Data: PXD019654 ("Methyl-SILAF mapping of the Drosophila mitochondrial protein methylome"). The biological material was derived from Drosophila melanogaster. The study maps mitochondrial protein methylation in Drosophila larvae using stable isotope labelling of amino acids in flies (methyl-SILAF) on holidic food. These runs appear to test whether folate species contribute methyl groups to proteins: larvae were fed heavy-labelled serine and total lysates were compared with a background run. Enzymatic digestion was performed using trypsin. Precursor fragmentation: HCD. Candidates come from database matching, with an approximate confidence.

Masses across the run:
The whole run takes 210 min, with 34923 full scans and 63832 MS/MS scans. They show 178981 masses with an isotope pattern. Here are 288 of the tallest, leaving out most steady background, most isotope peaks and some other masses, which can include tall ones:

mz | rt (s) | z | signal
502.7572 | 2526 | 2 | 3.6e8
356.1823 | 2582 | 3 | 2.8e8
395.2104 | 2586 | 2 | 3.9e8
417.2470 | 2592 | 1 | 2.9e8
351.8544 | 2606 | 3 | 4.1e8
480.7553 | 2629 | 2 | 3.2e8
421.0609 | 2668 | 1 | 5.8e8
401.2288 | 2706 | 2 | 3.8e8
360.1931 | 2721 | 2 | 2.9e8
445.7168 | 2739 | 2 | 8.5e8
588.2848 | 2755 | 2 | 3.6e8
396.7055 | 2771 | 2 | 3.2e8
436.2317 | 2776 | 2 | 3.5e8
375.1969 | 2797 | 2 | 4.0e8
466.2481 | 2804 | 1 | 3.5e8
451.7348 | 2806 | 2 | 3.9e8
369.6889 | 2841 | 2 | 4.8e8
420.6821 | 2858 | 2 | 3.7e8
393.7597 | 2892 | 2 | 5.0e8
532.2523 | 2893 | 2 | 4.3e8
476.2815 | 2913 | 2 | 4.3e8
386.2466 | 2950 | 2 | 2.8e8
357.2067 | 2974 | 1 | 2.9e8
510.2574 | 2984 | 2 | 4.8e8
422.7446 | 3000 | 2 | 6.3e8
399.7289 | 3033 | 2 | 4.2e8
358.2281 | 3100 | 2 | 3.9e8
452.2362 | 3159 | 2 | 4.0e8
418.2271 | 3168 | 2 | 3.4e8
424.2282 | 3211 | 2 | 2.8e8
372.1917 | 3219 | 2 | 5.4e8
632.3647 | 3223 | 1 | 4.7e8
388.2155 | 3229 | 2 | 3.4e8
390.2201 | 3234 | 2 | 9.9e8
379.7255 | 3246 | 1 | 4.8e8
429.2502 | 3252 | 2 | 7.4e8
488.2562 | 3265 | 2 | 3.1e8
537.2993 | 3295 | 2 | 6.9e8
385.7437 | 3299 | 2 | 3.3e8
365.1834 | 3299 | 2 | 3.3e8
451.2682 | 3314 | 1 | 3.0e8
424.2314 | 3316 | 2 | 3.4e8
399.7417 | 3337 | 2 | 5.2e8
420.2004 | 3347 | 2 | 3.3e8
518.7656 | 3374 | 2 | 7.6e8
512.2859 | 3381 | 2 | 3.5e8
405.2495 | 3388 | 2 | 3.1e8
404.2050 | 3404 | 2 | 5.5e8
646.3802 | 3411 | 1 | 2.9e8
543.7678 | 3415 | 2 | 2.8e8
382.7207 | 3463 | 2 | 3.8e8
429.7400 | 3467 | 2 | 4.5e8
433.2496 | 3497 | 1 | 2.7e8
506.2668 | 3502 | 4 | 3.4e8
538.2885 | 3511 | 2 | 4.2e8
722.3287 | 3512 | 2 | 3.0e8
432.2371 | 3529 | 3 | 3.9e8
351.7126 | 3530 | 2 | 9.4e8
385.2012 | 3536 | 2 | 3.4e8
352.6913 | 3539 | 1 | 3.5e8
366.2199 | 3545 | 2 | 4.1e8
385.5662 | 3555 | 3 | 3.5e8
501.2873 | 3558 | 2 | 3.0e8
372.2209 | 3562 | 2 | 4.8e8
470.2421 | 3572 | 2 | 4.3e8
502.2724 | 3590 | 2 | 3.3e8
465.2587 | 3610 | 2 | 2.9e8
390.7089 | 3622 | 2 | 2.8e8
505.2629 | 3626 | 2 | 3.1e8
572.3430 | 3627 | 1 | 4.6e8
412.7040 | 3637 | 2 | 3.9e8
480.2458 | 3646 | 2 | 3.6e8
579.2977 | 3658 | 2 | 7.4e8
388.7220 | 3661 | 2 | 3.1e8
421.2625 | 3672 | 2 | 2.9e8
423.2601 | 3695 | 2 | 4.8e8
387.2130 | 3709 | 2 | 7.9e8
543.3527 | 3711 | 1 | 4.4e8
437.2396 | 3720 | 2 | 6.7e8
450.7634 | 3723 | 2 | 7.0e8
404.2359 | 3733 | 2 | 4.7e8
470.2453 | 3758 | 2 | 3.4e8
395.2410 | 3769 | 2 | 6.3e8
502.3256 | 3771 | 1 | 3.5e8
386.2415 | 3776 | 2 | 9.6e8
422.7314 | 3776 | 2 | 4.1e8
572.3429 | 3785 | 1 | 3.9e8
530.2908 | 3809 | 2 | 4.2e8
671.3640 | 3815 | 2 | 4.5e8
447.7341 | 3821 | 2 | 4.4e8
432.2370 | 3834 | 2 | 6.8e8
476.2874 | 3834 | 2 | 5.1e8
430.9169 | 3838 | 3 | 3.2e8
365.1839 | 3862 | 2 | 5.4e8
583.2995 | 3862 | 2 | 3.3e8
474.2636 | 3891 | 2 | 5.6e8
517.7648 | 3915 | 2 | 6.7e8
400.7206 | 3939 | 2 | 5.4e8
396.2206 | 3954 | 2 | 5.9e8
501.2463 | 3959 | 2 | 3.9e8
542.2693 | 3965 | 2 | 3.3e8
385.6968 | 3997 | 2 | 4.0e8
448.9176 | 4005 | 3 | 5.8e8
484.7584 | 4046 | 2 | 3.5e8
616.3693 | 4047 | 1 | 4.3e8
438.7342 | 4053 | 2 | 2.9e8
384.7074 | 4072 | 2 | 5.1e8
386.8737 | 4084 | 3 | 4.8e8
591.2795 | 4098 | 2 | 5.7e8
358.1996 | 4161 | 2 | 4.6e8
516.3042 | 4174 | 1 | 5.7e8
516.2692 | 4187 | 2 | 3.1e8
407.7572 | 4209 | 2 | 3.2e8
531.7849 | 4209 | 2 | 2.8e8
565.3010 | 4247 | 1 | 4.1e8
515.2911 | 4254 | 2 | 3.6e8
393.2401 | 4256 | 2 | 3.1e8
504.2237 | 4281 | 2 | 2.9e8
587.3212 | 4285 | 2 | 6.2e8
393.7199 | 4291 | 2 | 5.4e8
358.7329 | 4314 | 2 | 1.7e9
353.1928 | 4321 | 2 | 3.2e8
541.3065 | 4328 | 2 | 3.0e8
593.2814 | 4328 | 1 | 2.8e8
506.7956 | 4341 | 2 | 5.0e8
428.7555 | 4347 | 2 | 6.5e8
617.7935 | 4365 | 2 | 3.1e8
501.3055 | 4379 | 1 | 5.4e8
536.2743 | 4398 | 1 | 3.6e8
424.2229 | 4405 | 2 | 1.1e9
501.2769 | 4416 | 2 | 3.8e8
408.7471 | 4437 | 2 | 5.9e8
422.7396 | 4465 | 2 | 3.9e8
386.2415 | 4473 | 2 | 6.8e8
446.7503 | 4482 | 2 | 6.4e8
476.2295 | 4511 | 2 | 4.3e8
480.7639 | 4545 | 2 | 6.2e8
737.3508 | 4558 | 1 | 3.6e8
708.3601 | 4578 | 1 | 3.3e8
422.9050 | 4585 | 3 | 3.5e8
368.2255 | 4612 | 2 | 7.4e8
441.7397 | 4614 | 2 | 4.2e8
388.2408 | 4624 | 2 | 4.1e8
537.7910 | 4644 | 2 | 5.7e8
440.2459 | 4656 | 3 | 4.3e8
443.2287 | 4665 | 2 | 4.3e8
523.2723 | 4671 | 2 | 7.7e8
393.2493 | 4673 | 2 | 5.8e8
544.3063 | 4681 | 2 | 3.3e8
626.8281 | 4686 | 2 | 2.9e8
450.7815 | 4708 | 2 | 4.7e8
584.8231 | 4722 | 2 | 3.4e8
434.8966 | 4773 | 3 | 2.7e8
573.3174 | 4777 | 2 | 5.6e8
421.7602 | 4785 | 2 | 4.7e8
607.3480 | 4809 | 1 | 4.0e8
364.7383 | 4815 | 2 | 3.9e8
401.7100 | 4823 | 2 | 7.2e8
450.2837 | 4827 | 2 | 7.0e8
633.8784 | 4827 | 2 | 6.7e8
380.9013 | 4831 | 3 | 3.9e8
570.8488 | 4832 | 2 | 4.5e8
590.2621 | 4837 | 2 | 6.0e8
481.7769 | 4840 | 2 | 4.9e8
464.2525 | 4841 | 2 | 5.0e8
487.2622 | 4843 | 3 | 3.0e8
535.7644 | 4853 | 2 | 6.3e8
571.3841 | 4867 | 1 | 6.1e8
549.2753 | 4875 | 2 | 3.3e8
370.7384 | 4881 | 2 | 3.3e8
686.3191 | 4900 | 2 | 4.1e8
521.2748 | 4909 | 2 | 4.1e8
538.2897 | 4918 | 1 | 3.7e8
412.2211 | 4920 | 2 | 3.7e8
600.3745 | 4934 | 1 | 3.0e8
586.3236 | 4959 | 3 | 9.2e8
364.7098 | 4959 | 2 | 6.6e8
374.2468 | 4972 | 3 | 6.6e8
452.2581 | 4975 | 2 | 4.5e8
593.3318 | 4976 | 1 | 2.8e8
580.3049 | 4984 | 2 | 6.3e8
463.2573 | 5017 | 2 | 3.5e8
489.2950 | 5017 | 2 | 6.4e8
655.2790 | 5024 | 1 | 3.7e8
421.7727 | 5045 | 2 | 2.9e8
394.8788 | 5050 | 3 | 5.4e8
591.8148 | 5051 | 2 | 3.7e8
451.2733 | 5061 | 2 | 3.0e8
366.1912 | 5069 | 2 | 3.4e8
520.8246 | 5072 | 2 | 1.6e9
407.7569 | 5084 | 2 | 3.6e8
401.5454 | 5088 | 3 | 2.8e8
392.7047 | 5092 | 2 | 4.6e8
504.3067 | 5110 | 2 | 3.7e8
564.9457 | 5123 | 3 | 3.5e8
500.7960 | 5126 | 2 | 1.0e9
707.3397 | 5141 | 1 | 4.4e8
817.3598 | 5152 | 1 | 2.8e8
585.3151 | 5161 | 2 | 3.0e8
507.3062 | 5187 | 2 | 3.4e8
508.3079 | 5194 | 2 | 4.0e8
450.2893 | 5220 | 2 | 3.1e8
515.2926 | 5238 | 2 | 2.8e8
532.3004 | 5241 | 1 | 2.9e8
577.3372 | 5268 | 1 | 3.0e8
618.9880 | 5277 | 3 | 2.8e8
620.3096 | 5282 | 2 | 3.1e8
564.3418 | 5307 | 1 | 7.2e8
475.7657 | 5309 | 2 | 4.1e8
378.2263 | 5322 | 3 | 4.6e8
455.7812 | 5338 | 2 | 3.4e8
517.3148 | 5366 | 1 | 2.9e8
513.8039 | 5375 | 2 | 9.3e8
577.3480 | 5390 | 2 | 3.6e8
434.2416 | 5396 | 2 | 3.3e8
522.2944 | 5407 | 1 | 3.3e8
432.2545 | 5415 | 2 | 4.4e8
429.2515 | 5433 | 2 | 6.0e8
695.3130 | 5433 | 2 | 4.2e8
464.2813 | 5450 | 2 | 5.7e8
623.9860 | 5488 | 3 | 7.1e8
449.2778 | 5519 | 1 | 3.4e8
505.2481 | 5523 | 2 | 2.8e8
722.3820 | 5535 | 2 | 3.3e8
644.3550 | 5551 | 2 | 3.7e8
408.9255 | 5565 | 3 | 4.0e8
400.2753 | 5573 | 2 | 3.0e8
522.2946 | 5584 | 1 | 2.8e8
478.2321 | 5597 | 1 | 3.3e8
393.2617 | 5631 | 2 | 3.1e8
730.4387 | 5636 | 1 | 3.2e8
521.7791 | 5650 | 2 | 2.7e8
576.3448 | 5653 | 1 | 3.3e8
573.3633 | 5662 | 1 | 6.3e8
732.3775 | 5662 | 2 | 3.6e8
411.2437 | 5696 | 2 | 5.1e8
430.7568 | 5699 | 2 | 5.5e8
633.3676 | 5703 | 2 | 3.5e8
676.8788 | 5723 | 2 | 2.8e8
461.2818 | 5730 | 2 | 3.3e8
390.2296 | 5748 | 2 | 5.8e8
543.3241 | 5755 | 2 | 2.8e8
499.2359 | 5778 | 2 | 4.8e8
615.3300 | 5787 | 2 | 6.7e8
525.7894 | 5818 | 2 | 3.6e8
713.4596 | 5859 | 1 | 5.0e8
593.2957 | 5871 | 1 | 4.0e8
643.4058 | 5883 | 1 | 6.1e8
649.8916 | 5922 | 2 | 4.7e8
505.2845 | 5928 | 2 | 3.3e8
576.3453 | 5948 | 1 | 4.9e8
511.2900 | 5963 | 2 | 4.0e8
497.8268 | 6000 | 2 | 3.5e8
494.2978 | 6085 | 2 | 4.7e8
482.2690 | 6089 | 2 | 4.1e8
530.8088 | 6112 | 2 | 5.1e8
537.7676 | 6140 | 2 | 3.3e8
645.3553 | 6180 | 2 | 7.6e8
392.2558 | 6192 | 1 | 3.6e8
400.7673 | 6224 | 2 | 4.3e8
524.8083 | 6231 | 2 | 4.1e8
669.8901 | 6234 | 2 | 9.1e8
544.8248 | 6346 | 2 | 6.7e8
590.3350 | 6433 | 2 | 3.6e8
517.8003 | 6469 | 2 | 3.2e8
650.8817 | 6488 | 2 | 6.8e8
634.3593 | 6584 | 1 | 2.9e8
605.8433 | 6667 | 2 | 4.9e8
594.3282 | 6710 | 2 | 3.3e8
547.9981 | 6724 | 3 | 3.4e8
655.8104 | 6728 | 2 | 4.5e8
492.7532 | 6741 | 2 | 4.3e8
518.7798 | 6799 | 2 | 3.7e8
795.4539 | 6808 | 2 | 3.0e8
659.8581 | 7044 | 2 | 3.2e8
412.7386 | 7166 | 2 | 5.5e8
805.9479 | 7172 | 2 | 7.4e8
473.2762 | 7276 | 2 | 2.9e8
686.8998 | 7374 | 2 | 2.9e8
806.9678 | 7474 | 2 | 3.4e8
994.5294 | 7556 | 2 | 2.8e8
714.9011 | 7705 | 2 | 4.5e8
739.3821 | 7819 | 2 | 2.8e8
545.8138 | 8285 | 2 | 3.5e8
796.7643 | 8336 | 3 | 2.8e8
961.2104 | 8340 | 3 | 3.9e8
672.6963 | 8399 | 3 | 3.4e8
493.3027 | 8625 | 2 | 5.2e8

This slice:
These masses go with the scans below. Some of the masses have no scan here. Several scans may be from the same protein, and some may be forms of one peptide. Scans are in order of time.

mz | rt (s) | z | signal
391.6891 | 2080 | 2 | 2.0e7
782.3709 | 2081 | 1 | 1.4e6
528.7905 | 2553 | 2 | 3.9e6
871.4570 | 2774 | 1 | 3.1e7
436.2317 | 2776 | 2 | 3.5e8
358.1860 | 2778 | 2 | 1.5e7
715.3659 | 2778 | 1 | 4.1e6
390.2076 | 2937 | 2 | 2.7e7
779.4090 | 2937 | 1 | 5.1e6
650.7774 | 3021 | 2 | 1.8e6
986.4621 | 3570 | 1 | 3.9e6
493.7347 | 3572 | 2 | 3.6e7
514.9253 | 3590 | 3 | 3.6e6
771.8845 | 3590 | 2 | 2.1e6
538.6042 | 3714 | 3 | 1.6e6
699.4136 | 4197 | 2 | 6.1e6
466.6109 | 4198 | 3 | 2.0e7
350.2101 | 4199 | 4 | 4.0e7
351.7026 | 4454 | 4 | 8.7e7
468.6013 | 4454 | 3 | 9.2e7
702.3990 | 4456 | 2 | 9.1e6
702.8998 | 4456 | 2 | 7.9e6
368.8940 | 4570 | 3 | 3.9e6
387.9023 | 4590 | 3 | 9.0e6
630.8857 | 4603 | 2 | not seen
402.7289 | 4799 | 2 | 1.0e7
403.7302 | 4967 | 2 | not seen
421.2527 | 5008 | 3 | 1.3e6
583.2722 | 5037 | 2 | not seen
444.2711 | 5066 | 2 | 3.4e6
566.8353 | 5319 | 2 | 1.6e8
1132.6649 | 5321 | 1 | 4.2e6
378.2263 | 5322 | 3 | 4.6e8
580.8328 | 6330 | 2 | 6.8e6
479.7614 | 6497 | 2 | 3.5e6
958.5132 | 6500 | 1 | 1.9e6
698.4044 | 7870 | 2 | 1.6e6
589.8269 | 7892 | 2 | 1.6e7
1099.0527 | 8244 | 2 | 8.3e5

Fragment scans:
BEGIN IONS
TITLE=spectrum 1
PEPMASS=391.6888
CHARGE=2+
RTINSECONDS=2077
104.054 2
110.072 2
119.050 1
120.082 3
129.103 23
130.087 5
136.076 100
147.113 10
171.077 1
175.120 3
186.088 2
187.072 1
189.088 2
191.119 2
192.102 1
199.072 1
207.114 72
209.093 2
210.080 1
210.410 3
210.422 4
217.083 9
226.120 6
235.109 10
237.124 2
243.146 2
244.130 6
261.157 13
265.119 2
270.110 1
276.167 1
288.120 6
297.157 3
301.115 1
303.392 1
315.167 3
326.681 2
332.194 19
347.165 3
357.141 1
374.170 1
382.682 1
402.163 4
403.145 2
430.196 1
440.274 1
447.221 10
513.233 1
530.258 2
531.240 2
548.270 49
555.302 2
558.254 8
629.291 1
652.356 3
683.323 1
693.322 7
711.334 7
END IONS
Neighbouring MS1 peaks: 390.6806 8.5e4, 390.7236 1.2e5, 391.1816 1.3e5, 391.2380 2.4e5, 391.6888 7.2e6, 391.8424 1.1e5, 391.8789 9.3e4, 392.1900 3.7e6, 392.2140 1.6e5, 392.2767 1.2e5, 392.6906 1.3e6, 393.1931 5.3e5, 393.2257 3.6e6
Ions assigned: y1 147.113 | y2 261.157 | y3 332.194 | y4 447.221 | y5 548.270 | y6 711.334 | b2 235.109 | y1-H2O 129.103 | y1-NH3 130.087 | y2-H2O 243.146 | y2-NH3 244.130 | y3-NH3 315.167 | y4-NH3 430.196 | y5-H2O 530.258 | y5-NH3 531.240 | y6-H2O 693.322 | y6-H2O++ 347.165 | a2 207.114 | p-H2O++ 382.682 | int AN 186.088 | int DA 187.072 | int TD-CO 189.088 | int TD-H2O 199.072 | int TD 217.083 | int YT-CO 237.124 | int YT 265.119 | int TDA-H2O 270.110 | int TDA 288.120 | int DAN 301.115 | int TDAN 402.163 | immonium Y 136.076
Proposed sequence: AYTDANK, probability 0.99
Source protein: Cytochrome c-2 (Cyt-c-p, P84029)

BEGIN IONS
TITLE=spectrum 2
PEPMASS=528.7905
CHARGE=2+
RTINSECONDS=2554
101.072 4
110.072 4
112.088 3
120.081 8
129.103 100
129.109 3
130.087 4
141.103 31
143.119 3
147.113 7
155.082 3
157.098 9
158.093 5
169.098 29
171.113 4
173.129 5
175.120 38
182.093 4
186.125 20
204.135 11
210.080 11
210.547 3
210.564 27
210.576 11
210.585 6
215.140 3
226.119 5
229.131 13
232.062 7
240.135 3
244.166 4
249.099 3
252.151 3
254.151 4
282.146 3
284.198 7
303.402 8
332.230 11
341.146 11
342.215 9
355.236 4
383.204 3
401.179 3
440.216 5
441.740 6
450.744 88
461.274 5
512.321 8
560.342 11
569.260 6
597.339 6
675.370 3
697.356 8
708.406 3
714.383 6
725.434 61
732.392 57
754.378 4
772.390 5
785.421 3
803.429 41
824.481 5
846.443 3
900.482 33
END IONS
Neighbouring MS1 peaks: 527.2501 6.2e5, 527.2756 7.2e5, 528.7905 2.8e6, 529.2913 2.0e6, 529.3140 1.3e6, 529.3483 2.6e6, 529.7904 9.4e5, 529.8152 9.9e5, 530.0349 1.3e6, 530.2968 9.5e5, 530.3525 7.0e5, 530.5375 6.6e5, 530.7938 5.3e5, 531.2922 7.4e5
Ions assigned: y1 147.113 | y2 204.135 | y3 332.230 | y4 461.274 | y5 560.342 | y6 675.370 | y7 732.392 | y8 803.429 | y9 900.482 | y9++ 450.744 | b2 157.098 | b3 254.151 | y1-NH3 130.087 | y2-H2O 186.125 | y7-H2O 714.383 | y8-H2O 785.421 | y9-H2O++ 441.740 | a2 129.103 | int PA-CO 141.103 | int PA 169.098 | int PAG 226.119 | int PAGD 341.146 | int PAGDV 440.216 | int PAGDVE 569.260
Proposed sequence: GVPAGDVEKGK, probability 0.99
Source protein: Cytochrome c-2 (Cyt-c-p, P84029)

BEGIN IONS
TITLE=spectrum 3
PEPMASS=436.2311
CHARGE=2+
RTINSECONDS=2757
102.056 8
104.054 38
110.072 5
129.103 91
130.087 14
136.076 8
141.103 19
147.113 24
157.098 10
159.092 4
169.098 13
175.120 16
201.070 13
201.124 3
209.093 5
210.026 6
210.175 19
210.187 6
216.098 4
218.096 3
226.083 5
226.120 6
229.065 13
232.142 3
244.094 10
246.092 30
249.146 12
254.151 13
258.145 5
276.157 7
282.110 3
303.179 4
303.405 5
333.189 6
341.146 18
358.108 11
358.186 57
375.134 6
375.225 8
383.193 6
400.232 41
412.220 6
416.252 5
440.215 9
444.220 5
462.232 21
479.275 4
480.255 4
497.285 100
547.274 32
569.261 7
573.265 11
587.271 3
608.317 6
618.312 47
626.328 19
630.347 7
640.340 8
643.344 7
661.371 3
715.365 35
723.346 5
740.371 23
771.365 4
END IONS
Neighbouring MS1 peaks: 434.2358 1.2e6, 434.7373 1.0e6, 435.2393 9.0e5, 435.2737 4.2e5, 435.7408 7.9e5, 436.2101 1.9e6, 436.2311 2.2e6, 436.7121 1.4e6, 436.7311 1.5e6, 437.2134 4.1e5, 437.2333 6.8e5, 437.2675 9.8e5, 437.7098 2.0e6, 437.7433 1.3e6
Compared with scan 2, this peptide measures about 185.12 Da lighter. Recurring here: that scan's b2, b3 and y1. Moved by the same mass: scan 2's y4 to 276.157 (y2 here), y5 to 375.225 (y3 here), y7 to 547.274 (y5 here), y8 to 618.312 (y6 here), y9 to 715.365 (y7 here).
Ions assigned: y1 147.113 | y2 276.157 | y3 375.225 | y5 547.274 | y6 618.312 | y7 715.365 | y7++ 358.186 | b2 157.098 | b3 254.151 | y1-NH3 130.087 | y2-H2O 258.145 | a2 129.103 | int PAG 226.120 | int AGD 244.094 | int PAGD 341.146 | int PAGDV 440.215 | int PAGDVE 569.261 | immonium E 102.056
Proposed sequence: GVPAGDVEK, probability 0.99
Source protein: Cytochrome c-2 (Cyt-c-p, P84029)

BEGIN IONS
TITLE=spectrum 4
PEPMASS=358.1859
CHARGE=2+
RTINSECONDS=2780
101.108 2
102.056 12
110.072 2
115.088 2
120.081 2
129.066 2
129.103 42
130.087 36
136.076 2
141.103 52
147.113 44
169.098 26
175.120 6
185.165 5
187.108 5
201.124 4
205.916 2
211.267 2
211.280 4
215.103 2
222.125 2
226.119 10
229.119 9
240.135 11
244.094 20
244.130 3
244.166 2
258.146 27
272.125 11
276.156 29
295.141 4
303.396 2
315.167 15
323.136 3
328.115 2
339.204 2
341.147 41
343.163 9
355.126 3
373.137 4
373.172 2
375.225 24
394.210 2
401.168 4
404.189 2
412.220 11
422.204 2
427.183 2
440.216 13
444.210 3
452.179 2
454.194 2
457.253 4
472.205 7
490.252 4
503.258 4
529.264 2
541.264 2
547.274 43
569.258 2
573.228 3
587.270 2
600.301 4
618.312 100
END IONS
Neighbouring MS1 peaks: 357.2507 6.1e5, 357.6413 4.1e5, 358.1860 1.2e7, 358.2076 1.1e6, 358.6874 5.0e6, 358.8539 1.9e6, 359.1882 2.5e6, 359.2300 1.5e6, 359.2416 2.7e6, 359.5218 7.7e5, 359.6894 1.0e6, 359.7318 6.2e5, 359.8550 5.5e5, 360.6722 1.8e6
Compared with scan 3, this peptide measures about 156.09 Da lighter. The two peak together, so the shorter may have broken off the longer in the ion source. The peaks in common include scan 3's y1, y2, y3, y5 and y6.
Ions assigned: y1 147.113 | y2 276.156 | y3 375.225 | y4 490.252 | y5 547.274 | y6 618.312 | b2 169.098 | b3 226.119 | b4 341.147 | b5 440.216 | b6 569.258 | y1-H2O 129.103 | y1-NH3 130.087 | y2-H2O 258.146 | y5-H2O 529.264 | y6-H2O 600.301 | b4-H2O 323.136 | b5-H2O 422.204 | a2 141.103 | a5 412.220 | a6 541.264 | int AG 129.066 | int DV-CO 187.108 | int VE-CO 201.124 | int DV 215.103 | int VE 229.119 | int AGD 244.094 | int GDV 272.125 | int AGDV 343.163 | int GDVE 401.168 | immonium K 101.108 | immonium E 102.056
Proposed sequence: PAGDVEK, probability 0.99
Source protein: Cytochrome c-2 (Cyt-c-p, P84029)

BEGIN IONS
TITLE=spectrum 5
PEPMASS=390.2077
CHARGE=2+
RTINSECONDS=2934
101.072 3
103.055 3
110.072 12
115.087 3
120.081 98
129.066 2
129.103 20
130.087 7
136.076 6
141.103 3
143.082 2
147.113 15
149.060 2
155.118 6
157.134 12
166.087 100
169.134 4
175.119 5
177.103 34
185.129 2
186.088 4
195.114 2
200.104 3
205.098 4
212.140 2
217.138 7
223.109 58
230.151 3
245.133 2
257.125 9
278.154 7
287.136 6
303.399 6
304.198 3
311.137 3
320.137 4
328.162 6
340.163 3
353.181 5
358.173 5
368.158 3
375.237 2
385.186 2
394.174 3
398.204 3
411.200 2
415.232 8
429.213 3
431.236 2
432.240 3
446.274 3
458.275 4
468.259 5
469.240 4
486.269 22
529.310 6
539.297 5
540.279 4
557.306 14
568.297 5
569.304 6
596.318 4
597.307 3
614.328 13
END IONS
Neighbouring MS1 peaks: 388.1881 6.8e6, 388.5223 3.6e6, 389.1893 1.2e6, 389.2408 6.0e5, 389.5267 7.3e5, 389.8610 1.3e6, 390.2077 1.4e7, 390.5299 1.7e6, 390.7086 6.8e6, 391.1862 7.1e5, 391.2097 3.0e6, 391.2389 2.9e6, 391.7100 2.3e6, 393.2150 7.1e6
Ions assigned: y1 166.087 | y2 223.109 | b2 230.151 | b4 415.232 | b5 486.269 | b6 557.306 | b7 614.328 | y2-H2O 205.098 | b2-H2O 212.140 | b4-NH3 398.204 | b5-H2O 468.259 | b5-NH3 469.240 | b6-H2O 539.297 | b6-NH3 540.279 | b7-H2O 596.318 | b7-NH3 597.307 | a5 458.275 | a6 529.310 | int AA-CO 115.087 | int AG 129.066 | int AA 143.082 | int GQ 186.088 | int QA 200.104 | int GQA 257.125 | int TGQ 287.136 | int GQAA 328.162 | int TGQA 358.173 | immonium Q 101.072 | immonium F 120.081
Proposed sequence: KTGQAAGF, probability 0.98
Source protein: Cytochrome c-2 (Cyt-c-p, P84029)

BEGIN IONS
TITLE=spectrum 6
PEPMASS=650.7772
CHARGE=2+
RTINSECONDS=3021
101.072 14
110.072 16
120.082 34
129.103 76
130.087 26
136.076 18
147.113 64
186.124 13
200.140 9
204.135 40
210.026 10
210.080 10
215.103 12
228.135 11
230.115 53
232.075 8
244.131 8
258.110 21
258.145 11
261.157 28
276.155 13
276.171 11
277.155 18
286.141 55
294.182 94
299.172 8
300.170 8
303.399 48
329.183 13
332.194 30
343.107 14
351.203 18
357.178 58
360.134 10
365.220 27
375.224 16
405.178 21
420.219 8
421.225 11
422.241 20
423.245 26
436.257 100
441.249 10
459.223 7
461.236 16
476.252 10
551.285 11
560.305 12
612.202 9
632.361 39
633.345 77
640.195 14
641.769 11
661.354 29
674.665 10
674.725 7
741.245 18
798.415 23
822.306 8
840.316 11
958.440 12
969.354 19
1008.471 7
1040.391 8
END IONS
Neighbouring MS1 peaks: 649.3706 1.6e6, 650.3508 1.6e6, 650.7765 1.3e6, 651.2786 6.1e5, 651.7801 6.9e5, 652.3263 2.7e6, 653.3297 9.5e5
Ions assigned: y1 147.113 | y2 204.135 | y3 261.157 | y4 332.194 | y5 461.236 | y6 560.305 | y7 661.354 | y8 798.415 | y9 958.440 | b2 232.075 | b3 343.107 | b5 640.195 | b6 741.245 | b7 840.316 | b8 969.354 | b9 1040.391 | y1-H2O 129.103 | y1-NH3 130.087 | y2-H2O 186.124 | y3-NH3 244.131 | b7-H2O 822.306 | a5 612.202 | p-H2O++ 641.769 | int EAG 258.110 | int VEAG 357.178 | immonium H 110.072
Proposed sequence: C[Carbamidomethyl]AQ[Ammonia-loss]C[Carbamidomethyl]HTVEAGGK, probability 0.90
Source protein: Cytochrome c-2 (Cyt-c-p, P84029)

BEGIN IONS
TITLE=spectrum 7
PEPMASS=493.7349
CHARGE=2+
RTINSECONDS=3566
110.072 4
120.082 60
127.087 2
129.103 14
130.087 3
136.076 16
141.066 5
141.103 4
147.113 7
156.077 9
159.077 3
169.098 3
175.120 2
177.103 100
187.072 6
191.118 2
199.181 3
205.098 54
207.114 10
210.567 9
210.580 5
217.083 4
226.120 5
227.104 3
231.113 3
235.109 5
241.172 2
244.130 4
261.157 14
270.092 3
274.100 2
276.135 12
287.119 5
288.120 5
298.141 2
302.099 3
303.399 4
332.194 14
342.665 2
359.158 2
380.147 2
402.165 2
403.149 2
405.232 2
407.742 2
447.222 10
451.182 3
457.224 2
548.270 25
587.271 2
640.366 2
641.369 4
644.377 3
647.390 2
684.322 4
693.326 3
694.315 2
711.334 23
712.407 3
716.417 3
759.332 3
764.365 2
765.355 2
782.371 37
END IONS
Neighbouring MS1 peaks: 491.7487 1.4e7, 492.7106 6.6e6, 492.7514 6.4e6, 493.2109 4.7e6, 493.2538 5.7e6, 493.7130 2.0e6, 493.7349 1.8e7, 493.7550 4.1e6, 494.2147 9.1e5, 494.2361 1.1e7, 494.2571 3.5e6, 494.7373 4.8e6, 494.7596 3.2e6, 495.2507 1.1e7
Relative to scan 1, this peptide measures about 204.09 Da heavier. The peaks in common include scan 1's y1, y2, y3, y4, y5 and y6.
Ions assigned: y1 147.113 | y2 261.157 | y3 332.194 | y4 447.222 | y5 548.270 | y6 711.334 | y7 782.371 | b2 205.098 | b3 276.135 | y1-H2O 129.103 | y1-NH3 130.087 | y2-NH3 244.130 | y6-H2O 693.326 | y7-H2O 764.365 | a2 177.103 | int DA-CO 159.077 | int DA 187.072 | int AY-CO 207.114 | int TD 217.083 | int AY 235.109 | int TDA 288.120 | int YTD 380.147 | int TDAN 402.165 | int AYTD 451.182 | immonium F 120.082 | immonium Y 136.076
Proposed sequence: GFAYTDANK, probability 0.99
Source protein: Cytochrome c-2 (Cyt-c-p, P84029)

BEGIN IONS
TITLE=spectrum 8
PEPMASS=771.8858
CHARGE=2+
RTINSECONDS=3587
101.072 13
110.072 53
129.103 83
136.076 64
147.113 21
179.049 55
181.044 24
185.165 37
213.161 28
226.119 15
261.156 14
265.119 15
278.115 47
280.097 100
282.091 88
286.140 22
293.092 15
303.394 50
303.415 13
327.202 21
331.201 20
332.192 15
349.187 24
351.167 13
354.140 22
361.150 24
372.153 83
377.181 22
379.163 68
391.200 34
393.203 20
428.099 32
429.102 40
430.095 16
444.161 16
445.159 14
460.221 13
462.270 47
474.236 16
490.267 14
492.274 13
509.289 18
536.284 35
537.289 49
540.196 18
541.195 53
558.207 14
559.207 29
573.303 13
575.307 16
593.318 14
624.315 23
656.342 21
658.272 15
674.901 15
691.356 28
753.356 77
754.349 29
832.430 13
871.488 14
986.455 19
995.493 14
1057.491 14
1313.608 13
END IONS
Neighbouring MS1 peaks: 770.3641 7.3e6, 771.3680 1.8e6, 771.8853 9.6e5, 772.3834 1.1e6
Relative to scan 7, this peptide measures about 556.30 Da heavier. Shared peaks include that scan's y1, y2 and y3. Shifted by that mass: that scan's b3 to 832.430 (b9 here).
Ions assigned: y1 147.113 | y2 261.156 | y3 332.192 | y9 986.455 | y10 1057.491 | y13 1313.608 | b9 832.430 | b10 995.493 | y1-H2O 129.103 | immonium Q 101.072 | immonium Y 136.076
Proposed sequence: KTGQAAGFAYTDANK, probability 0.90
Source protein: Cytochrome c-2 (Cyt-c-p, P84029)

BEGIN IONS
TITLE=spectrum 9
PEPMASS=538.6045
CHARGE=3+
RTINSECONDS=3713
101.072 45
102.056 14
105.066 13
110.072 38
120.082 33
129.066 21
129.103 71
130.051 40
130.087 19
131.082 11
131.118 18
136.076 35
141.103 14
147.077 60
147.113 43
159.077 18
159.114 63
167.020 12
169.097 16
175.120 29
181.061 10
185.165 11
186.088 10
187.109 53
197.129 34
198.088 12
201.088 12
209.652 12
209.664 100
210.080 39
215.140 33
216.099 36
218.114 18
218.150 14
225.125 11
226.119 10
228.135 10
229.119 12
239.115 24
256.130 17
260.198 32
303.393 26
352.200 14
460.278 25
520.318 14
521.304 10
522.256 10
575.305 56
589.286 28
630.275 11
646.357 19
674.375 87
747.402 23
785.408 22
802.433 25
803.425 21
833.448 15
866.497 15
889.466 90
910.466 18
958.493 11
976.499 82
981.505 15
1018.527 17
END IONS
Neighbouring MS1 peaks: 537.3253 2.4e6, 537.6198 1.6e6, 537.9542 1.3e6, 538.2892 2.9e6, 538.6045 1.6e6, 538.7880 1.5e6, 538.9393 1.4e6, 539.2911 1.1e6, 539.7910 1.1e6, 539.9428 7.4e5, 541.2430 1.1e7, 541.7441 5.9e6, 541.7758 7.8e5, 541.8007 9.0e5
Ions assigned: y1 147.113 | y2 218.150 | y6 646.357 | y7 747.402 | y8 910.466 | y9 981.505 | b2 159.077 | y1-H2O 129.103 | y1-NH3 130.087 | a2 131.082 | immonium Q 101.072 | immonium F 120.082 | immonium Y 136.076
Proposed sequence: TGQAAGFAYTDANKAK, probability 0.90
Source protein: Cytochrome c-2 (Cyt-c-p, P84029)
Likely interfering peptide: VSSQVDAEIK, 2+, precursor 538.29. Ions: b2 187.109 | y2 260.198 | y4 460.278 | y5 575.305 | y6 674.375 | y7 802.433 | y8 889.466 | y9 976.499

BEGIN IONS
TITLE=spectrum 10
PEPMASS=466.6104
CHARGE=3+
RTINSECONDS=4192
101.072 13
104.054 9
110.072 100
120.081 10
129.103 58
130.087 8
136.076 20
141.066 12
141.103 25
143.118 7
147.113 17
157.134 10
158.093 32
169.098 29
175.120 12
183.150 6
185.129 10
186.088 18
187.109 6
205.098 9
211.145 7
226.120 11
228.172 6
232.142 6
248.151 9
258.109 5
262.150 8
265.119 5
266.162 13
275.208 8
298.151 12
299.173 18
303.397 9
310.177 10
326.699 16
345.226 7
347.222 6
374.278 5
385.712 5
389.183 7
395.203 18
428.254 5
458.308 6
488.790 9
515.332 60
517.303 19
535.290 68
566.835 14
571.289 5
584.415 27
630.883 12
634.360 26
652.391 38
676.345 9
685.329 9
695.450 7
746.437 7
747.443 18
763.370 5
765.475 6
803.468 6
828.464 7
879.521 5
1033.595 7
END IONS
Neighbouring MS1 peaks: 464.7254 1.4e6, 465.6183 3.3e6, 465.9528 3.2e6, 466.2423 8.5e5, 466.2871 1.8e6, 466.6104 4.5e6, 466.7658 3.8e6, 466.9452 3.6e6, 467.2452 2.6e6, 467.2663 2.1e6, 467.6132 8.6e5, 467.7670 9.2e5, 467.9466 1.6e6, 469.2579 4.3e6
Ions assigned: y1 175.120 | y2 232.142 | y3 345.226 | y4 458.308 | y5 515.332 | y6 652.391 | y6++ 326.699 | y7 765.475 | y8 879.521 | y9++ 488.790 | y10 1033.595 | y10++ 517.303 | y11++ 566.835 | y12++ 630.883 | b2 266.162 | b7 746.437 | y1-NH3 158.093 | b2-H2O 248.151 | b3-H2O 347.222 | immonium H 110.072
Proposed sequence: HKVGPNLHGLIGR, probability 0.99
Source protein: Cytochrome c-2 (Cyt-c-p, P84029)

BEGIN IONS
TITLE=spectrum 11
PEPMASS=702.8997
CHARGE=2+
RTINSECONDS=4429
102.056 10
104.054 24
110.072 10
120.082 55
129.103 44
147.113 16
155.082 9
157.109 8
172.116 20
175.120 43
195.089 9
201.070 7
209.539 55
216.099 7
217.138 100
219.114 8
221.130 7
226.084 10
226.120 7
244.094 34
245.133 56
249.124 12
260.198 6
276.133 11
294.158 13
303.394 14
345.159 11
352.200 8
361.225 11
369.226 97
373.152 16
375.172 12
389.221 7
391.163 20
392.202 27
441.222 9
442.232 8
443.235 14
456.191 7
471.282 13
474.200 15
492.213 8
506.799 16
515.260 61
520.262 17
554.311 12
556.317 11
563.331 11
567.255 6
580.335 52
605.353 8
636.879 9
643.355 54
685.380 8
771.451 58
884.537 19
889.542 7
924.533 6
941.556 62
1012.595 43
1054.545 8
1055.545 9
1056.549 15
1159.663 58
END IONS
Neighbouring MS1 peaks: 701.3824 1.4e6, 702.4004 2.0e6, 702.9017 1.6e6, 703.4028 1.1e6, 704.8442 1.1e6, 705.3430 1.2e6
Ions assigned: y1 175.120 | y4 515.260 | y5 643.355 | y6 771.451 | y7 884.537 | y8 941.556 | y8++ 471.282 | y9 1012.595 | y9++ 506.799 | y10 1159.663 | y10++ 580.335 | y11++ 636.879 | b2 245.133 | b3 392.202 | b5 520.262 | b8 889.542 | y1-H2O 157.109 | y8-NH3 924.533 | a2 217.138 | int NE-CO 216.099 | int FA 219.114 | int NE-H2O 226.084 | int NE 244.094 | int FAG 276.133 | int IFAG 389.221 | immonium E 102.056 | immonium M 104.054 | immonium F 120.082
Proposed sequence: MIFAGLKKPNER via the M+1 peak, probability 0.99
Source protein: Cytochrome c-2 (Cyt-c-p, P84029)

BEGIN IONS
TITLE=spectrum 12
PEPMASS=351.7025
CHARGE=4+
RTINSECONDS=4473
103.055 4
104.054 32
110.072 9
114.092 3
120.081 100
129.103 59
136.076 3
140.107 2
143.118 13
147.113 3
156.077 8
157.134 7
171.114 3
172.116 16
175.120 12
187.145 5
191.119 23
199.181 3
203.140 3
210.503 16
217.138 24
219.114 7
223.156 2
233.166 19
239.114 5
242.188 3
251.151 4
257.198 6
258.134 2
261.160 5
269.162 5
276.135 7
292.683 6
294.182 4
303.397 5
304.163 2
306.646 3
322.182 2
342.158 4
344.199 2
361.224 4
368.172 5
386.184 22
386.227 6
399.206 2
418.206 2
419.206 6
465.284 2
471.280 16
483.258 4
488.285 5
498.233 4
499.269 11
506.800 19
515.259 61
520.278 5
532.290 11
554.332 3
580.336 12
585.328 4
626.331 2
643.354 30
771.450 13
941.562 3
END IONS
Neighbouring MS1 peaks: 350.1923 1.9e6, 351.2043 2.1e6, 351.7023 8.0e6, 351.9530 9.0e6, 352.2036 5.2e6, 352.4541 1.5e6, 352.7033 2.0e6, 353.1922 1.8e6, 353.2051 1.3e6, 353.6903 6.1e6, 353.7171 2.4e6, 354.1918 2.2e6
Ions assigned: y1 175.120 | y2 304.163 | y3 418.206 | y4 515.259 | y4++ 258.134 | y5 643.354 | y5++ 322.182 | y6 771.450 | y6++ 386.227 | y8 941.562 | y8++ 471.280 | y9++ 506.800 | y10++ 580.336 | y4-NH3 498.233 | y5-NH3 626.331 | a2 217.138 | int GL-CO 143.118 | int GL 171.114 | int FA-CO 191.119 | int FA 219.114 | int IF-CO 233.166 | int LK 242.188 | int KK 257.198 | int IF 261.160 | int FAG 276.135 | immonium M 104.054 | immonium F 120.081
Proposed sequence: MIFAGLKKPNER, probability 0.99
Source protein: Cytochrome c-2 (Cyt-c-p, P84029)

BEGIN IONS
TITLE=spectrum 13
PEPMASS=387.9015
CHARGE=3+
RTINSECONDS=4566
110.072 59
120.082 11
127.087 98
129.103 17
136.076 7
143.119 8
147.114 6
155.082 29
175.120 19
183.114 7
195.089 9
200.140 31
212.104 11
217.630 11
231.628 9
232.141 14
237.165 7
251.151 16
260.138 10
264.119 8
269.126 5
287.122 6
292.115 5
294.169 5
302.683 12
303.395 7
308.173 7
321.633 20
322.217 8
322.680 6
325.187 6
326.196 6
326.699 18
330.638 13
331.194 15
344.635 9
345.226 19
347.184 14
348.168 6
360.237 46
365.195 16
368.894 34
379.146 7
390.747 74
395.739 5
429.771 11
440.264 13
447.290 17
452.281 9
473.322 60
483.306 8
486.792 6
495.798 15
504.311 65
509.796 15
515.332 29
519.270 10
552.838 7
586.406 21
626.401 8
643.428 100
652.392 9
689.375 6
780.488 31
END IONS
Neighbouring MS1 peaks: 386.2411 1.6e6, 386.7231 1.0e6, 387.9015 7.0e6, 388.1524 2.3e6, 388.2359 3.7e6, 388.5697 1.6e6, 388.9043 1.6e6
Ions assigned: y1 147.114 | y3 360.237 | y4 473.322 | y4++ 237.165 | y5 586.406 | y6 643.428 | y6++ 322.217 | y7 780.488 | y7++ 390.747 | y8++ 447.290 | y9++ 504.311 | y10++ 552.838 | y10+++ 368.894 | b2 155.082 | b3 269.126 | b5 519.270 | b5++ 260.138 | b7 689.375 | y1-H2O 129.103 | y6-NH3 626.401 | y9-NH3++ 495.798 | a2 127.087 | int HG 195.089 | int PN 212.104 | int LH 251.151 | int LHG 308.173 | int PNL 325.187 | int NLH 365.195 | immonium H 110.072
Proposed sequence: GPNLHGLIGRK, probability 0.99
Source protein: Cytochrome c-2 (Cyt-c-p, P84029)

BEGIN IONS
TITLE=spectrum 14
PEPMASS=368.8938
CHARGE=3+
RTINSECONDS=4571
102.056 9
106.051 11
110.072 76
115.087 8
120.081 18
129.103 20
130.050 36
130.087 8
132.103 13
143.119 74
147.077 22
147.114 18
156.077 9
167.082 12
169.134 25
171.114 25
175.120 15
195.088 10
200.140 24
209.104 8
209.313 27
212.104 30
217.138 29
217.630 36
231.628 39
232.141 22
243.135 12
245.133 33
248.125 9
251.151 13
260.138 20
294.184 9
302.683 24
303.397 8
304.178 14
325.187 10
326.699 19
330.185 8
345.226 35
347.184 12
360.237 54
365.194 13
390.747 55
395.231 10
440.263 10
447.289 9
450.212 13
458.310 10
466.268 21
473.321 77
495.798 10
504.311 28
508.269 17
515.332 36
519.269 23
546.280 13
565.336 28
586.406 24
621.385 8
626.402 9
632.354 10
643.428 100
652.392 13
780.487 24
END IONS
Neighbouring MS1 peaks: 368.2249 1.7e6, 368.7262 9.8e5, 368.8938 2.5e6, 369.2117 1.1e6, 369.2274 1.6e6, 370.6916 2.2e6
Compared with scan 13, the neutral mass is about 57.02 Da lighter. Recurring here: that scan's y3, y4, y5, y6, y7, y7++, y8++ and y9++. Moved by the same mass, divided by the ion's charge: that scan's b3 to 212.104 (b2 here), b5++ to 231.628 (b4++ here), b7 to 632.354 (b6 here).
Ions assigned: y1 147.114 | y3 360.237 | y4 473.321 | y5 586.406 | y6 643.428 | y7 780.487 | y7++ 390.747 | y8++ 447.289 | y9++ 504.311 | b2 212.104 | b3 325.187 | b4++ 231.628 | b5 519.269 | b5++ 260.138 | b6 632.354 | y1-H2O 129.103 | y1-NH3 130.087 | y6-NH3 626.402 | y9-NH3++ 495.798 | int GL-CO 143.119 | int GL 171.114 | int HG 195.088 | int LH 251.151 | int NLH 365.194 | immonium H 110.072
Proposed sequence: PNLHGLIGRK, probability 0.99
Source protein: Cytochrome c-2 (Cyt-c-p, P84029)

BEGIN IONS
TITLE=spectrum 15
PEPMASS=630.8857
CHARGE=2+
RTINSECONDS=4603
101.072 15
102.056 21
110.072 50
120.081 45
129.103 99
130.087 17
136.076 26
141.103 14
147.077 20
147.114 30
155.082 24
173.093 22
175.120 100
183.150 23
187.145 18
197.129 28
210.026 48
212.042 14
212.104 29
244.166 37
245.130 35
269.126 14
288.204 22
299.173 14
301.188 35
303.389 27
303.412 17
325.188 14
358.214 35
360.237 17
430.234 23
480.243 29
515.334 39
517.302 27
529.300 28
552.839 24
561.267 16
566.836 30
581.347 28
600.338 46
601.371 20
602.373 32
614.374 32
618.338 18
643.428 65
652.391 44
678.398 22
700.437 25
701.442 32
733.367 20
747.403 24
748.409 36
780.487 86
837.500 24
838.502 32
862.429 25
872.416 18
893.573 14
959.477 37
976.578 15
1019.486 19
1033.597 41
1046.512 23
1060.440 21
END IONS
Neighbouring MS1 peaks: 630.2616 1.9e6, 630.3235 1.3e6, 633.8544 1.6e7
Compared with scan 13, the neutral mass is about 99.07 Da heavier. Shared peaks include scan 13's y1, y3, y6, y7 and y10++. Moved by the same mass: scan 13's b5 to 618.338 (b6 here).
Ions assigned: y1 147.114 | y3 360.237 | y6 643.428 | y7 780.487 | y8 893.573 | y10++ 552.839 | y11++ 581.347 | b6 618.338 | y1-NH3 130.087 | a2 129.103 | int GPN 269.126 | int PNL 325.188 | immonium H 110.072
Proposed sequence: VGPNLHGLIGRK, probability 0.99
Source protein: Cytochrome c-2 (Cyt-c-p, P84029)

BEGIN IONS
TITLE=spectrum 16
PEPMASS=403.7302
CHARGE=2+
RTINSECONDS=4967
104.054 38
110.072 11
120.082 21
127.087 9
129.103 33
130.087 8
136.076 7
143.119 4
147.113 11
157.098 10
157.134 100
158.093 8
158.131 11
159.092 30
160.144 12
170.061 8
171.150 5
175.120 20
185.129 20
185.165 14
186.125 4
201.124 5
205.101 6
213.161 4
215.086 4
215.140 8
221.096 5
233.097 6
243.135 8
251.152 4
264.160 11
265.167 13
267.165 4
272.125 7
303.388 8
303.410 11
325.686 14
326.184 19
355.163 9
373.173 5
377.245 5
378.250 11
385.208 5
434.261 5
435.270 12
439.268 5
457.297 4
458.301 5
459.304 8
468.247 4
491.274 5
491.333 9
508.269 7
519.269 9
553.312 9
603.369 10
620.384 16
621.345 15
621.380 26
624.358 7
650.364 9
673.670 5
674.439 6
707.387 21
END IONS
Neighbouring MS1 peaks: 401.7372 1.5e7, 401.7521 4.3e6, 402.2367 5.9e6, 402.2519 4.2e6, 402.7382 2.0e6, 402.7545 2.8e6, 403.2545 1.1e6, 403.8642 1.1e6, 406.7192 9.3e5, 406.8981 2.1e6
Compared with scan 15, the neutral mass is about 454.31 Da lighter. Moved by the same mass, divided by the ion's charge: that scan's y7 to 326.184 (y3 here), y8 to 439.268 (y4 here), y10++ to 325.686 (y6++ here).
Ions assigned: y3 326.184 | y4 439.268 | y5 553.312 | y6 650.364 | y6++ 325.686 | y7 707.387 | b2 157.098 | a2 129.103 | immonium H 110.072
Proposed sequence: VGPNLHGL, probability 0.85
Source protein: Cytochrome c-2 (Cyt-c-p, P84029)

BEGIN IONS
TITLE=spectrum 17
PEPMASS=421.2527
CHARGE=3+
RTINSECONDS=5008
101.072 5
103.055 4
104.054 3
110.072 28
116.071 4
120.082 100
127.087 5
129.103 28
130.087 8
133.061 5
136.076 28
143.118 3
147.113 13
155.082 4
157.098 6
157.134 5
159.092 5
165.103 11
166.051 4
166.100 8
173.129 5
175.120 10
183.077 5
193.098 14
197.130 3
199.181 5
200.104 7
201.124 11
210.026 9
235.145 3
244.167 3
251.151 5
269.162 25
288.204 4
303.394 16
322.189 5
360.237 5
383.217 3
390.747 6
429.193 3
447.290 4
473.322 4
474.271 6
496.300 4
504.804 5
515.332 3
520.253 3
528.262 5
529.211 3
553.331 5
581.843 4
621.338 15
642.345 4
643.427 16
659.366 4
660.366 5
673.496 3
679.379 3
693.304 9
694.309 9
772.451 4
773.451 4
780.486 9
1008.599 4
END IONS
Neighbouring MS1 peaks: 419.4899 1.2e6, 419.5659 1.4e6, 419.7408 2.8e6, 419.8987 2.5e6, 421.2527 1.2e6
Relative to scan 15, this peptide measures about 0.98 Da heavier. The peaks in common include that scan's y1, y3, y6 and y7. Moved by the same mass, divided by the ion's charge: that scan's y10++ to 553.331, y11++ to 581.843.
Ions assigned: y1 147.113 | y3 360.237 | y4 473.322 | y6 643.427 | y7 780.486 | y7++ 390.747 | y8++ 447.290 | y9 1008.599 | y9++ 504.804 | y10++ 553.331 | y11++ 581.843 | b2 157.098 | y1-NH3 130.087 | a2 129.103 | int PN[Deamidated]LHG 520.253 | immonium H 110.072
Proposed sequence: VGPN[Deamidated]LHGLIGRK, probability 0.99
Source protein: Cytochrome c-2 (Cyt-c-p, P84029)

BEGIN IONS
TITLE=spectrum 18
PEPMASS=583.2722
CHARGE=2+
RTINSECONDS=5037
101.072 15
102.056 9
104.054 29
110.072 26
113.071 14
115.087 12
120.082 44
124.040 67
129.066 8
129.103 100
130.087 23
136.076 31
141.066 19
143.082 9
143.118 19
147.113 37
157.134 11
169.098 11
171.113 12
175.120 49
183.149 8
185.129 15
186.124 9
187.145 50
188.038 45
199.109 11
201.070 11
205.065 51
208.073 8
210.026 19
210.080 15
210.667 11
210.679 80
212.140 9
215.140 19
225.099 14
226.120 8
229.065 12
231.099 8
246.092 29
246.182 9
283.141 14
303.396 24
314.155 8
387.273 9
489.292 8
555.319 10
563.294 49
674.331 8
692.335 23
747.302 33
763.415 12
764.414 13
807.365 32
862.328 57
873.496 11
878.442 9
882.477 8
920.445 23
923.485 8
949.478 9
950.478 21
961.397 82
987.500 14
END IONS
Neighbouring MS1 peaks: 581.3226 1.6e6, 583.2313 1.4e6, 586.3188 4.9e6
Ions assigned: y1 175.120 | y5 563.294 | y6 692.335 | y7 807.365 | y8 920.445 | b2 246.092 | y6-H2O 674.331 | b2-NH3 229.065 | immonium E 102.056 | immonium M 104.054 | immonium F 120.082
Proposed sequence: MNLDEPSGFR, probability 0.99
Source protein: Mitochondrial ribosome-associated GTPase 1 (CG17141, Q9VCU5)

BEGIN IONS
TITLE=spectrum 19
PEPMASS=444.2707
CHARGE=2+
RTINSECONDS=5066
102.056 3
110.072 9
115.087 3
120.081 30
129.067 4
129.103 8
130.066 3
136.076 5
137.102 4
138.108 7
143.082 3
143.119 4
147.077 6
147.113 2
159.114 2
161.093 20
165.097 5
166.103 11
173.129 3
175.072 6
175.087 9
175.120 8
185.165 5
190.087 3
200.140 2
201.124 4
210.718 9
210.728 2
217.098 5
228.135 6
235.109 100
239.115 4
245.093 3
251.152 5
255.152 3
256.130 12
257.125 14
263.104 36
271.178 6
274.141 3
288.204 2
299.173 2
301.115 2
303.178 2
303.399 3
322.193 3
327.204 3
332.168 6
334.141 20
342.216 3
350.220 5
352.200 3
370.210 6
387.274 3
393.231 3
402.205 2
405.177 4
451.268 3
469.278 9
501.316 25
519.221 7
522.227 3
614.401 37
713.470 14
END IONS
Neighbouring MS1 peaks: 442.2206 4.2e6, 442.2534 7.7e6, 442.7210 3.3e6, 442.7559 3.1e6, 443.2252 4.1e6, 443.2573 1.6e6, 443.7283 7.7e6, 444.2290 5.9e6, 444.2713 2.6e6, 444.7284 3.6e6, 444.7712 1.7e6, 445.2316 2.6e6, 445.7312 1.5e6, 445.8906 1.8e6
Ions assigned: y1 175.120 | y2 288.204 | y3 387.274 | y4 501.316 | y5 614.401 | y6 713.470 | b2 175.072 | b3 274.141 | y2-NH3 271.178 | b3-H2O 256.130 | a2 147.077 | int VIN 327.204
Proposed sequence: SSVINVLR, probability 0.99
Source protein: Mitochondrial ribosome-associated GTPase 1 (CG17141, Q9VCU5)

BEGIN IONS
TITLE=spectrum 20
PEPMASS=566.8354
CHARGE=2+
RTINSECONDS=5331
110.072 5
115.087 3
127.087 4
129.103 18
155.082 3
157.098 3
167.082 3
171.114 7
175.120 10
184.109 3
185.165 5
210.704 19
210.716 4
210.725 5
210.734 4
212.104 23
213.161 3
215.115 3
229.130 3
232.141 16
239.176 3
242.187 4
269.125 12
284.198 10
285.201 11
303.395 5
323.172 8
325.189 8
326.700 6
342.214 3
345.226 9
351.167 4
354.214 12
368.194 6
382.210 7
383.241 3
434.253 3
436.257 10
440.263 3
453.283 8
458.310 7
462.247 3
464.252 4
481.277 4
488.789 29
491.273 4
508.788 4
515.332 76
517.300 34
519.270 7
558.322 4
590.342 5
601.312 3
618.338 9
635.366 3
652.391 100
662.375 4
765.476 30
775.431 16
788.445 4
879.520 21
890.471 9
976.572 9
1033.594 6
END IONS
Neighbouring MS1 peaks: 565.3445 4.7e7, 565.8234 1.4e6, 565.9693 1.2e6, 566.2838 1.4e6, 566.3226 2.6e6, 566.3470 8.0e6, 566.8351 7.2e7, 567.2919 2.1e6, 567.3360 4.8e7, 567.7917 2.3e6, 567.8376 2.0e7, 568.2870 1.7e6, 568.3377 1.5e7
Compared with scan 15, the neutral mass is about 128.10 Da lighter. The peaks in common include that scan's b6. Moved by the same mass, divided by the ion's charge: scan 15's y3 to 232.141 (y2 here), y6 to 515.332 (y5 here), y7 to 652.391 (y6 here), y8 to 765.476 (y7 here), y10++ to 488.789 (y9++ here).
Ions assigned: y1 175.120 | y2 232.141 | y3 345.226 | y4 458.310 | y5 515.332 | y6 652.391 | y6++ 326.700 | y7 765.476 | y7++ 383.241 | y8 879.520 | y8++ 440.263 | y9 976.572 | y9++ 488.789 | y10 1033.594 | y10++ 517.300 | b2 157.098 | b4 368.194 | b5 481.277 | b6 618.338 | b8 788.445 | y2-NH3 215.115 | y6-NH3 635.366 | y10-NH3++ 508.788 | b4-NH3 351.167 | b5-NH3 464.252 | b6-NH3 601.312 | a2 129.103 | a5 453.283 | a6 590.342 | p-NH3++ 558.322 | int GP-CO 127.087 | int GP 155.082 | int GL 171.114 | int PN-CO 184.109 | int PN 212.104 | int GPN 269.125 | int GLI 284.198 | int PNL 325.189 | int GPNL 382.210 | int PNLH 462.247 | int PNLHG 519.270 | immonium H 110.072
Proposed sequence: VGPNLHGLIGR, probability 0.99
Source protein: Cytochrome c-2 (Cyt-c-p, P84029)

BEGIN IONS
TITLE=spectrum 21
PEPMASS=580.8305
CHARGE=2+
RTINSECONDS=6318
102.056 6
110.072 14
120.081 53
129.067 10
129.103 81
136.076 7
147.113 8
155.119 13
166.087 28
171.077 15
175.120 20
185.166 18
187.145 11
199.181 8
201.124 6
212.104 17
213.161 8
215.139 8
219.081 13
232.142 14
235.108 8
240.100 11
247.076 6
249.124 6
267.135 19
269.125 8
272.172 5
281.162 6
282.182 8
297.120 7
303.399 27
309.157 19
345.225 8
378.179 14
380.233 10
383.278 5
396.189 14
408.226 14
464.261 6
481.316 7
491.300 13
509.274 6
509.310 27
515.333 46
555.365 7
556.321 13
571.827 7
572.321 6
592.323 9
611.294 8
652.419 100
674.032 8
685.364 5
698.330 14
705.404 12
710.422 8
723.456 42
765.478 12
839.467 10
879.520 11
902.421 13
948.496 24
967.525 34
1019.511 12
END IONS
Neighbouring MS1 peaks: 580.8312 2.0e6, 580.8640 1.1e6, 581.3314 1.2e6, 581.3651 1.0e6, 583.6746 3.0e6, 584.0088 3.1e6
Against scan 20, the neutral mass is about 27.99 Da heavier. Recurring here: that scan's y1, y2, y3, y5, y7 and y8. Moved by the same mass: that scan's b4 to 396.189, b5 to 509.274.
Ions assigned: y1 175.120 | y2 232.142 | y3 345.225 | y5 515.333 | y7 765.478 | y8 879.520 | b4 396.189 | b5 509.274 | b4-H2O 378.179 | p-H2O++ 571.827 | p-NH3++ 572.321 | immonium H 110.072
Proposed sequence: [Formyl]-VGPNLHGLIGR, probability 0.90
Source protein: Cytochrome c-2 (Cyt-c-p, P84029)

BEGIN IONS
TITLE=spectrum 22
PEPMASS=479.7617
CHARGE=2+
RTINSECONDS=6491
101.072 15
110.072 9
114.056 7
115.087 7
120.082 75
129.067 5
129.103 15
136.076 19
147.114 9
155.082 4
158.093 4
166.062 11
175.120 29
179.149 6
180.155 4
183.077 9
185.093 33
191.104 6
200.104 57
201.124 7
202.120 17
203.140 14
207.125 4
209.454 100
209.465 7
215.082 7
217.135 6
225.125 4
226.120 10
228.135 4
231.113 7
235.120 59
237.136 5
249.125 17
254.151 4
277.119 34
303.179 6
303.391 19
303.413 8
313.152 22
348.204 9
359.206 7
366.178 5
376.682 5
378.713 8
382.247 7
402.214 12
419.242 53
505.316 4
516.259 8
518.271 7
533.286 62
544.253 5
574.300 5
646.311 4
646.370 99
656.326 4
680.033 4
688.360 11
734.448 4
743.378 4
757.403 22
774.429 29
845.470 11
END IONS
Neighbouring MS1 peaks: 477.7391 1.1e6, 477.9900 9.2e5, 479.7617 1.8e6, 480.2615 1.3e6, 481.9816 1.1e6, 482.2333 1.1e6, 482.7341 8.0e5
Ions assigned: y1 175.120 | y3 419.242 | y4 533.286 | y5 646.370 | y6 774.429 | y7 845.470 | b1 114.056 | b2 185.093 | b3 313.152 | y1-NH3 158.093 | y3-NH3 402.214 | y4-NH3 516.259 | y6-NH3 757.403 | int AQ 200.104 | int LN 228.135 | immonium Q 101.072 | immonium F 120.082
Proposed sequence: [Acetyl]-AAQLNPFR, probability 0.99
Source protein: Mitochondrial ribosome-associated GTPase 1 (CG17141, Q9VCU5)

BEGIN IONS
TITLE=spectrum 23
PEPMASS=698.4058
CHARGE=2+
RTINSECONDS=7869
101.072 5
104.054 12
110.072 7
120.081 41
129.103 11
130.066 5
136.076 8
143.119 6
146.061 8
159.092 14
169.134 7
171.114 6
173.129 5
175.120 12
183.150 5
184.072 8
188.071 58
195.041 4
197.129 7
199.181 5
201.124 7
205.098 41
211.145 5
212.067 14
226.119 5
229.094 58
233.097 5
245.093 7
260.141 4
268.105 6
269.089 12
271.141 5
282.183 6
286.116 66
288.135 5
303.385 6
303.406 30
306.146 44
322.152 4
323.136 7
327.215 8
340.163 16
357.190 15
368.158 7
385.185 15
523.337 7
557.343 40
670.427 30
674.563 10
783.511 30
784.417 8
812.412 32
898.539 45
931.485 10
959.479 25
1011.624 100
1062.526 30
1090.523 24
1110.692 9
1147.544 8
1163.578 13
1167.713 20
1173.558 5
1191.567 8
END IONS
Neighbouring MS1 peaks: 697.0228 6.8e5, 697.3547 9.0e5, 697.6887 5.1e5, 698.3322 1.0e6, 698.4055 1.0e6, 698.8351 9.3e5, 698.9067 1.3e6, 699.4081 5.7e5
Ions assigned: y1 175.120 | y5 557.343 | y6 670.427 | y7 783.511 | y8 898.539 | y9 1011.624 | y10 1110.692 | y11 1167.713 | b2 229.094 | b3 286.116 | b4 385.185 | b2-NH3 212.067 | b3-H2O 268.105 | b3-NH3 269.089 | b4-NH3 368.158 | a4 357.190 | int LP-CO 183.150 | int LP 211.145 | int NGV 271.141 | int PLA 282.183
Proposed sequence: NNGVLDILPLATR, probability 0.99
Source protein: Mitochondrial ribosome-associated GTPase 1 (CG17141, Q9VCU5)

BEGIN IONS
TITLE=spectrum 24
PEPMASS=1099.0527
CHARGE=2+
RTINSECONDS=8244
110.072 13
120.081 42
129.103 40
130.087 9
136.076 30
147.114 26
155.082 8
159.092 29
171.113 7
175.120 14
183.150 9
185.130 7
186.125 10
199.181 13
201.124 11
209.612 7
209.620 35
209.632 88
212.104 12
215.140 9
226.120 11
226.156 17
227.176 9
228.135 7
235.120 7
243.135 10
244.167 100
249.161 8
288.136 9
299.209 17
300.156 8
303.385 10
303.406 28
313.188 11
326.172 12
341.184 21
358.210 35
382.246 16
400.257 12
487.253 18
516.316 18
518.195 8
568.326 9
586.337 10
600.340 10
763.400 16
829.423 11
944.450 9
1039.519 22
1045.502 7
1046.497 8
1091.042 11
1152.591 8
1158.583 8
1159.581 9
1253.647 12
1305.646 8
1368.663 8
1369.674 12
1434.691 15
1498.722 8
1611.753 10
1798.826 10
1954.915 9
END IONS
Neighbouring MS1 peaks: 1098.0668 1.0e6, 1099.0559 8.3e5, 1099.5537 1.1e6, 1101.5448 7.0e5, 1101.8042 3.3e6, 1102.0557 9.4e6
Ions assigned: y1 147.114 | y2 244.167 | y3 358.210 | y4 487.253 | y5 600.340 | y6 763.400 | y8 1039.519 | y9 1152.591 | y10 1253.647 | y11 1368.663 | y13 1611.753 | b2 186.125 | b3 299.209 | b4 400.257 | b5 586.337 | b7 829.423 | b8 944.450 | b9 1045.502 | b10 1158.583 | b11 1305.646 | b12 1434.691 | y1-H2O 129.103 | y1-NH3 130.087 | y2-H2O 226.156 | y3-NH3 341.184 | b4-H2O 382.246 | b5-H2O 568.326 | int GI 171.113 | int NP 212.104 | int IT 215.140 | int LE 243.135 | int TW 288.136 | immonium F 120.081 | immonium Y 136.076 | immonium W 159.092 | b9 isotope 1046.497 | b10 isotope 1159.581 | y11 isotope 1369.674
Proposed sequence: KGITWNEDTLFEYLENPK, probability 0.99
Source protein: Cytochrome c-2 (Cyt-c-p, P84029)

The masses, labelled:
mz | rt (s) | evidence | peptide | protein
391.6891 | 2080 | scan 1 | AYTDANK | Cyt-c-p
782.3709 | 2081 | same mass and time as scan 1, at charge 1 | AYTDANK | Cyt-c-p
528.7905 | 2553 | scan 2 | GVPAGDVEKGK | Cyt-c-p
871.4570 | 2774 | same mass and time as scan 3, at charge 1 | GVPAGDVEK | Cyt-c-p
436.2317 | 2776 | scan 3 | GVPAGDVEK | Cyt-c-p
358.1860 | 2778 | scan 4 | PAGDVEK | Cyt-c-p
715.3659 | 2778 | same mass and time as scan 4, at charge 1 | PAGDVEK | Cyt-c-p
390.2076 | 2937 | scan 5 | KTGQAAGF | Cyt-c-p
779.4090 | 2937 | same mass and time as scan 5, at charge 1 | KTGQAAGF | Cyt-c-p
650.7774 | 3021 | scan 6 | C[Carbamidomethyl]AQ[Ammonia-loss]C[Carbamidomethyl]HTVEAGGK | Cyt-c-p
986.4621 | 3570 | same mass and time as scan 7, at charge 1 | GFAYTDANK | Cyt-c-p
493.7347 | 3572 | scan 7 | GFAYTDANK | Cyt-c-p
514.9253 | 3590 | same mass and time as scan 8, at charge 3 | KTGQAAGFAYTDANK | Cyt-c-p
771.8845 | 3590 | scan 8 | KTGQAAGFAYTDANK | Cyt-c-p
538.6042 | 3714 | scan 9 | TGQAAGFAYTDANKAK | Cyt-c-p
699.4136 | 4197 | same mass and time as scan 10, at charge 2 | HKVGPNLHGLIGR | Cyt-c-p
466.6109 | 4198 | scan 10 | HKVGPNLHGLIGR | Cyt-c-p
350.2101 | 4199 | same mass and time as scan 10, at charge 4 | HKVGPNLHGLIGR | Cyt-c-p
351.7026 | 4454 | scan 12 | MIFAGLKKPNER | Cyt-c-p
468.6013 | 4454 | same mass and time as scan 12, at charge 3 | MIFAGLKKPNER | Cyt-c-p
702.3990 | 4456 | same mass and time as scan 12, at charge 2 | MIFAGLKKPNER | Cyt-c-p
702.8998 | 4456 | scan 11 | MIFAGLKKPNER via the M+1 peak | Cyt-c-p
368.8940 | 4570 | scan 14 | PNLHGLIGRK | Cyt-c-p
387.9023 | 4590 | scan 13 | GPNLHGLIGRK | Cyt-c-p
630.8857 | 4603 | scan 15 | VGPNLHGLIGRK | Cyt-c-p
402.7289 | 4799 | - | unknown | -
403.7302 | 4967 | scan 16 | VGPNLHGL | Cyt-c-p
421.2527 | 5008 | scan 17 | VGPN[Deamidated]LHGLIGRK | Cyt-c-p
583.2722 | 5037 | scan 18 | MNLDEPSGFR | CG17141
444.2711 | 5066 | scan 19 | SSVINVLR | CG17141
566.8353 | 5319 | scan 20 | VGPNLHGLIGR | Cyt-c-p
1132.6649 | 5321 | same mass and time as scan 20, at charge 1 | VGPNLHGLIGR | Cyt-c-p
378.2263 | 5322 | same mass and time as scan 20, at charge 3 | VGPNLHGLIGR | Cyt-c-p
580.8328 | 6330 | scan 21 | [Formyl]-VGPNLHGLIGR | Cyt-c-p
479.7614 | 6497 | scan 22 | [Acetyl]-AAQLNPFR | CG17141
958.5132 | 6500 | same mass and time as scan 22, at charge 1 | [Acetyl]-AAQLNPFR | CG17141
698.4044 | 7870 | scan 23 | NNGVLDILPLATR | CG17141
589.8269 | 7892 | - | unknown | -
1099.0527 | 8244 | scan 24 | KGITWNEDTLFEYLENPK | Cyt-c-p

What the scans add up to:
- Scans 1, 2, 3, 4, 5, 6, 7, 8, 9, 10, 11, 12, 13, 14, 15, 16, 17, 20, 21 and 24: 17 peptides of Cytochrome c-2 (Cyt-c-p, P84029). These scans cover residues 2-12, 19-77 and 85-96 of its 108 residues.
- Scans 18, 19, 22 and 23: 4 peptides of Mitochondrial ribosome-associated GTPase 1 (CG17141, Q9VCU5). These scans cover residues 2-9, 115-127, 156-163 and 314-323 of its 323 residues.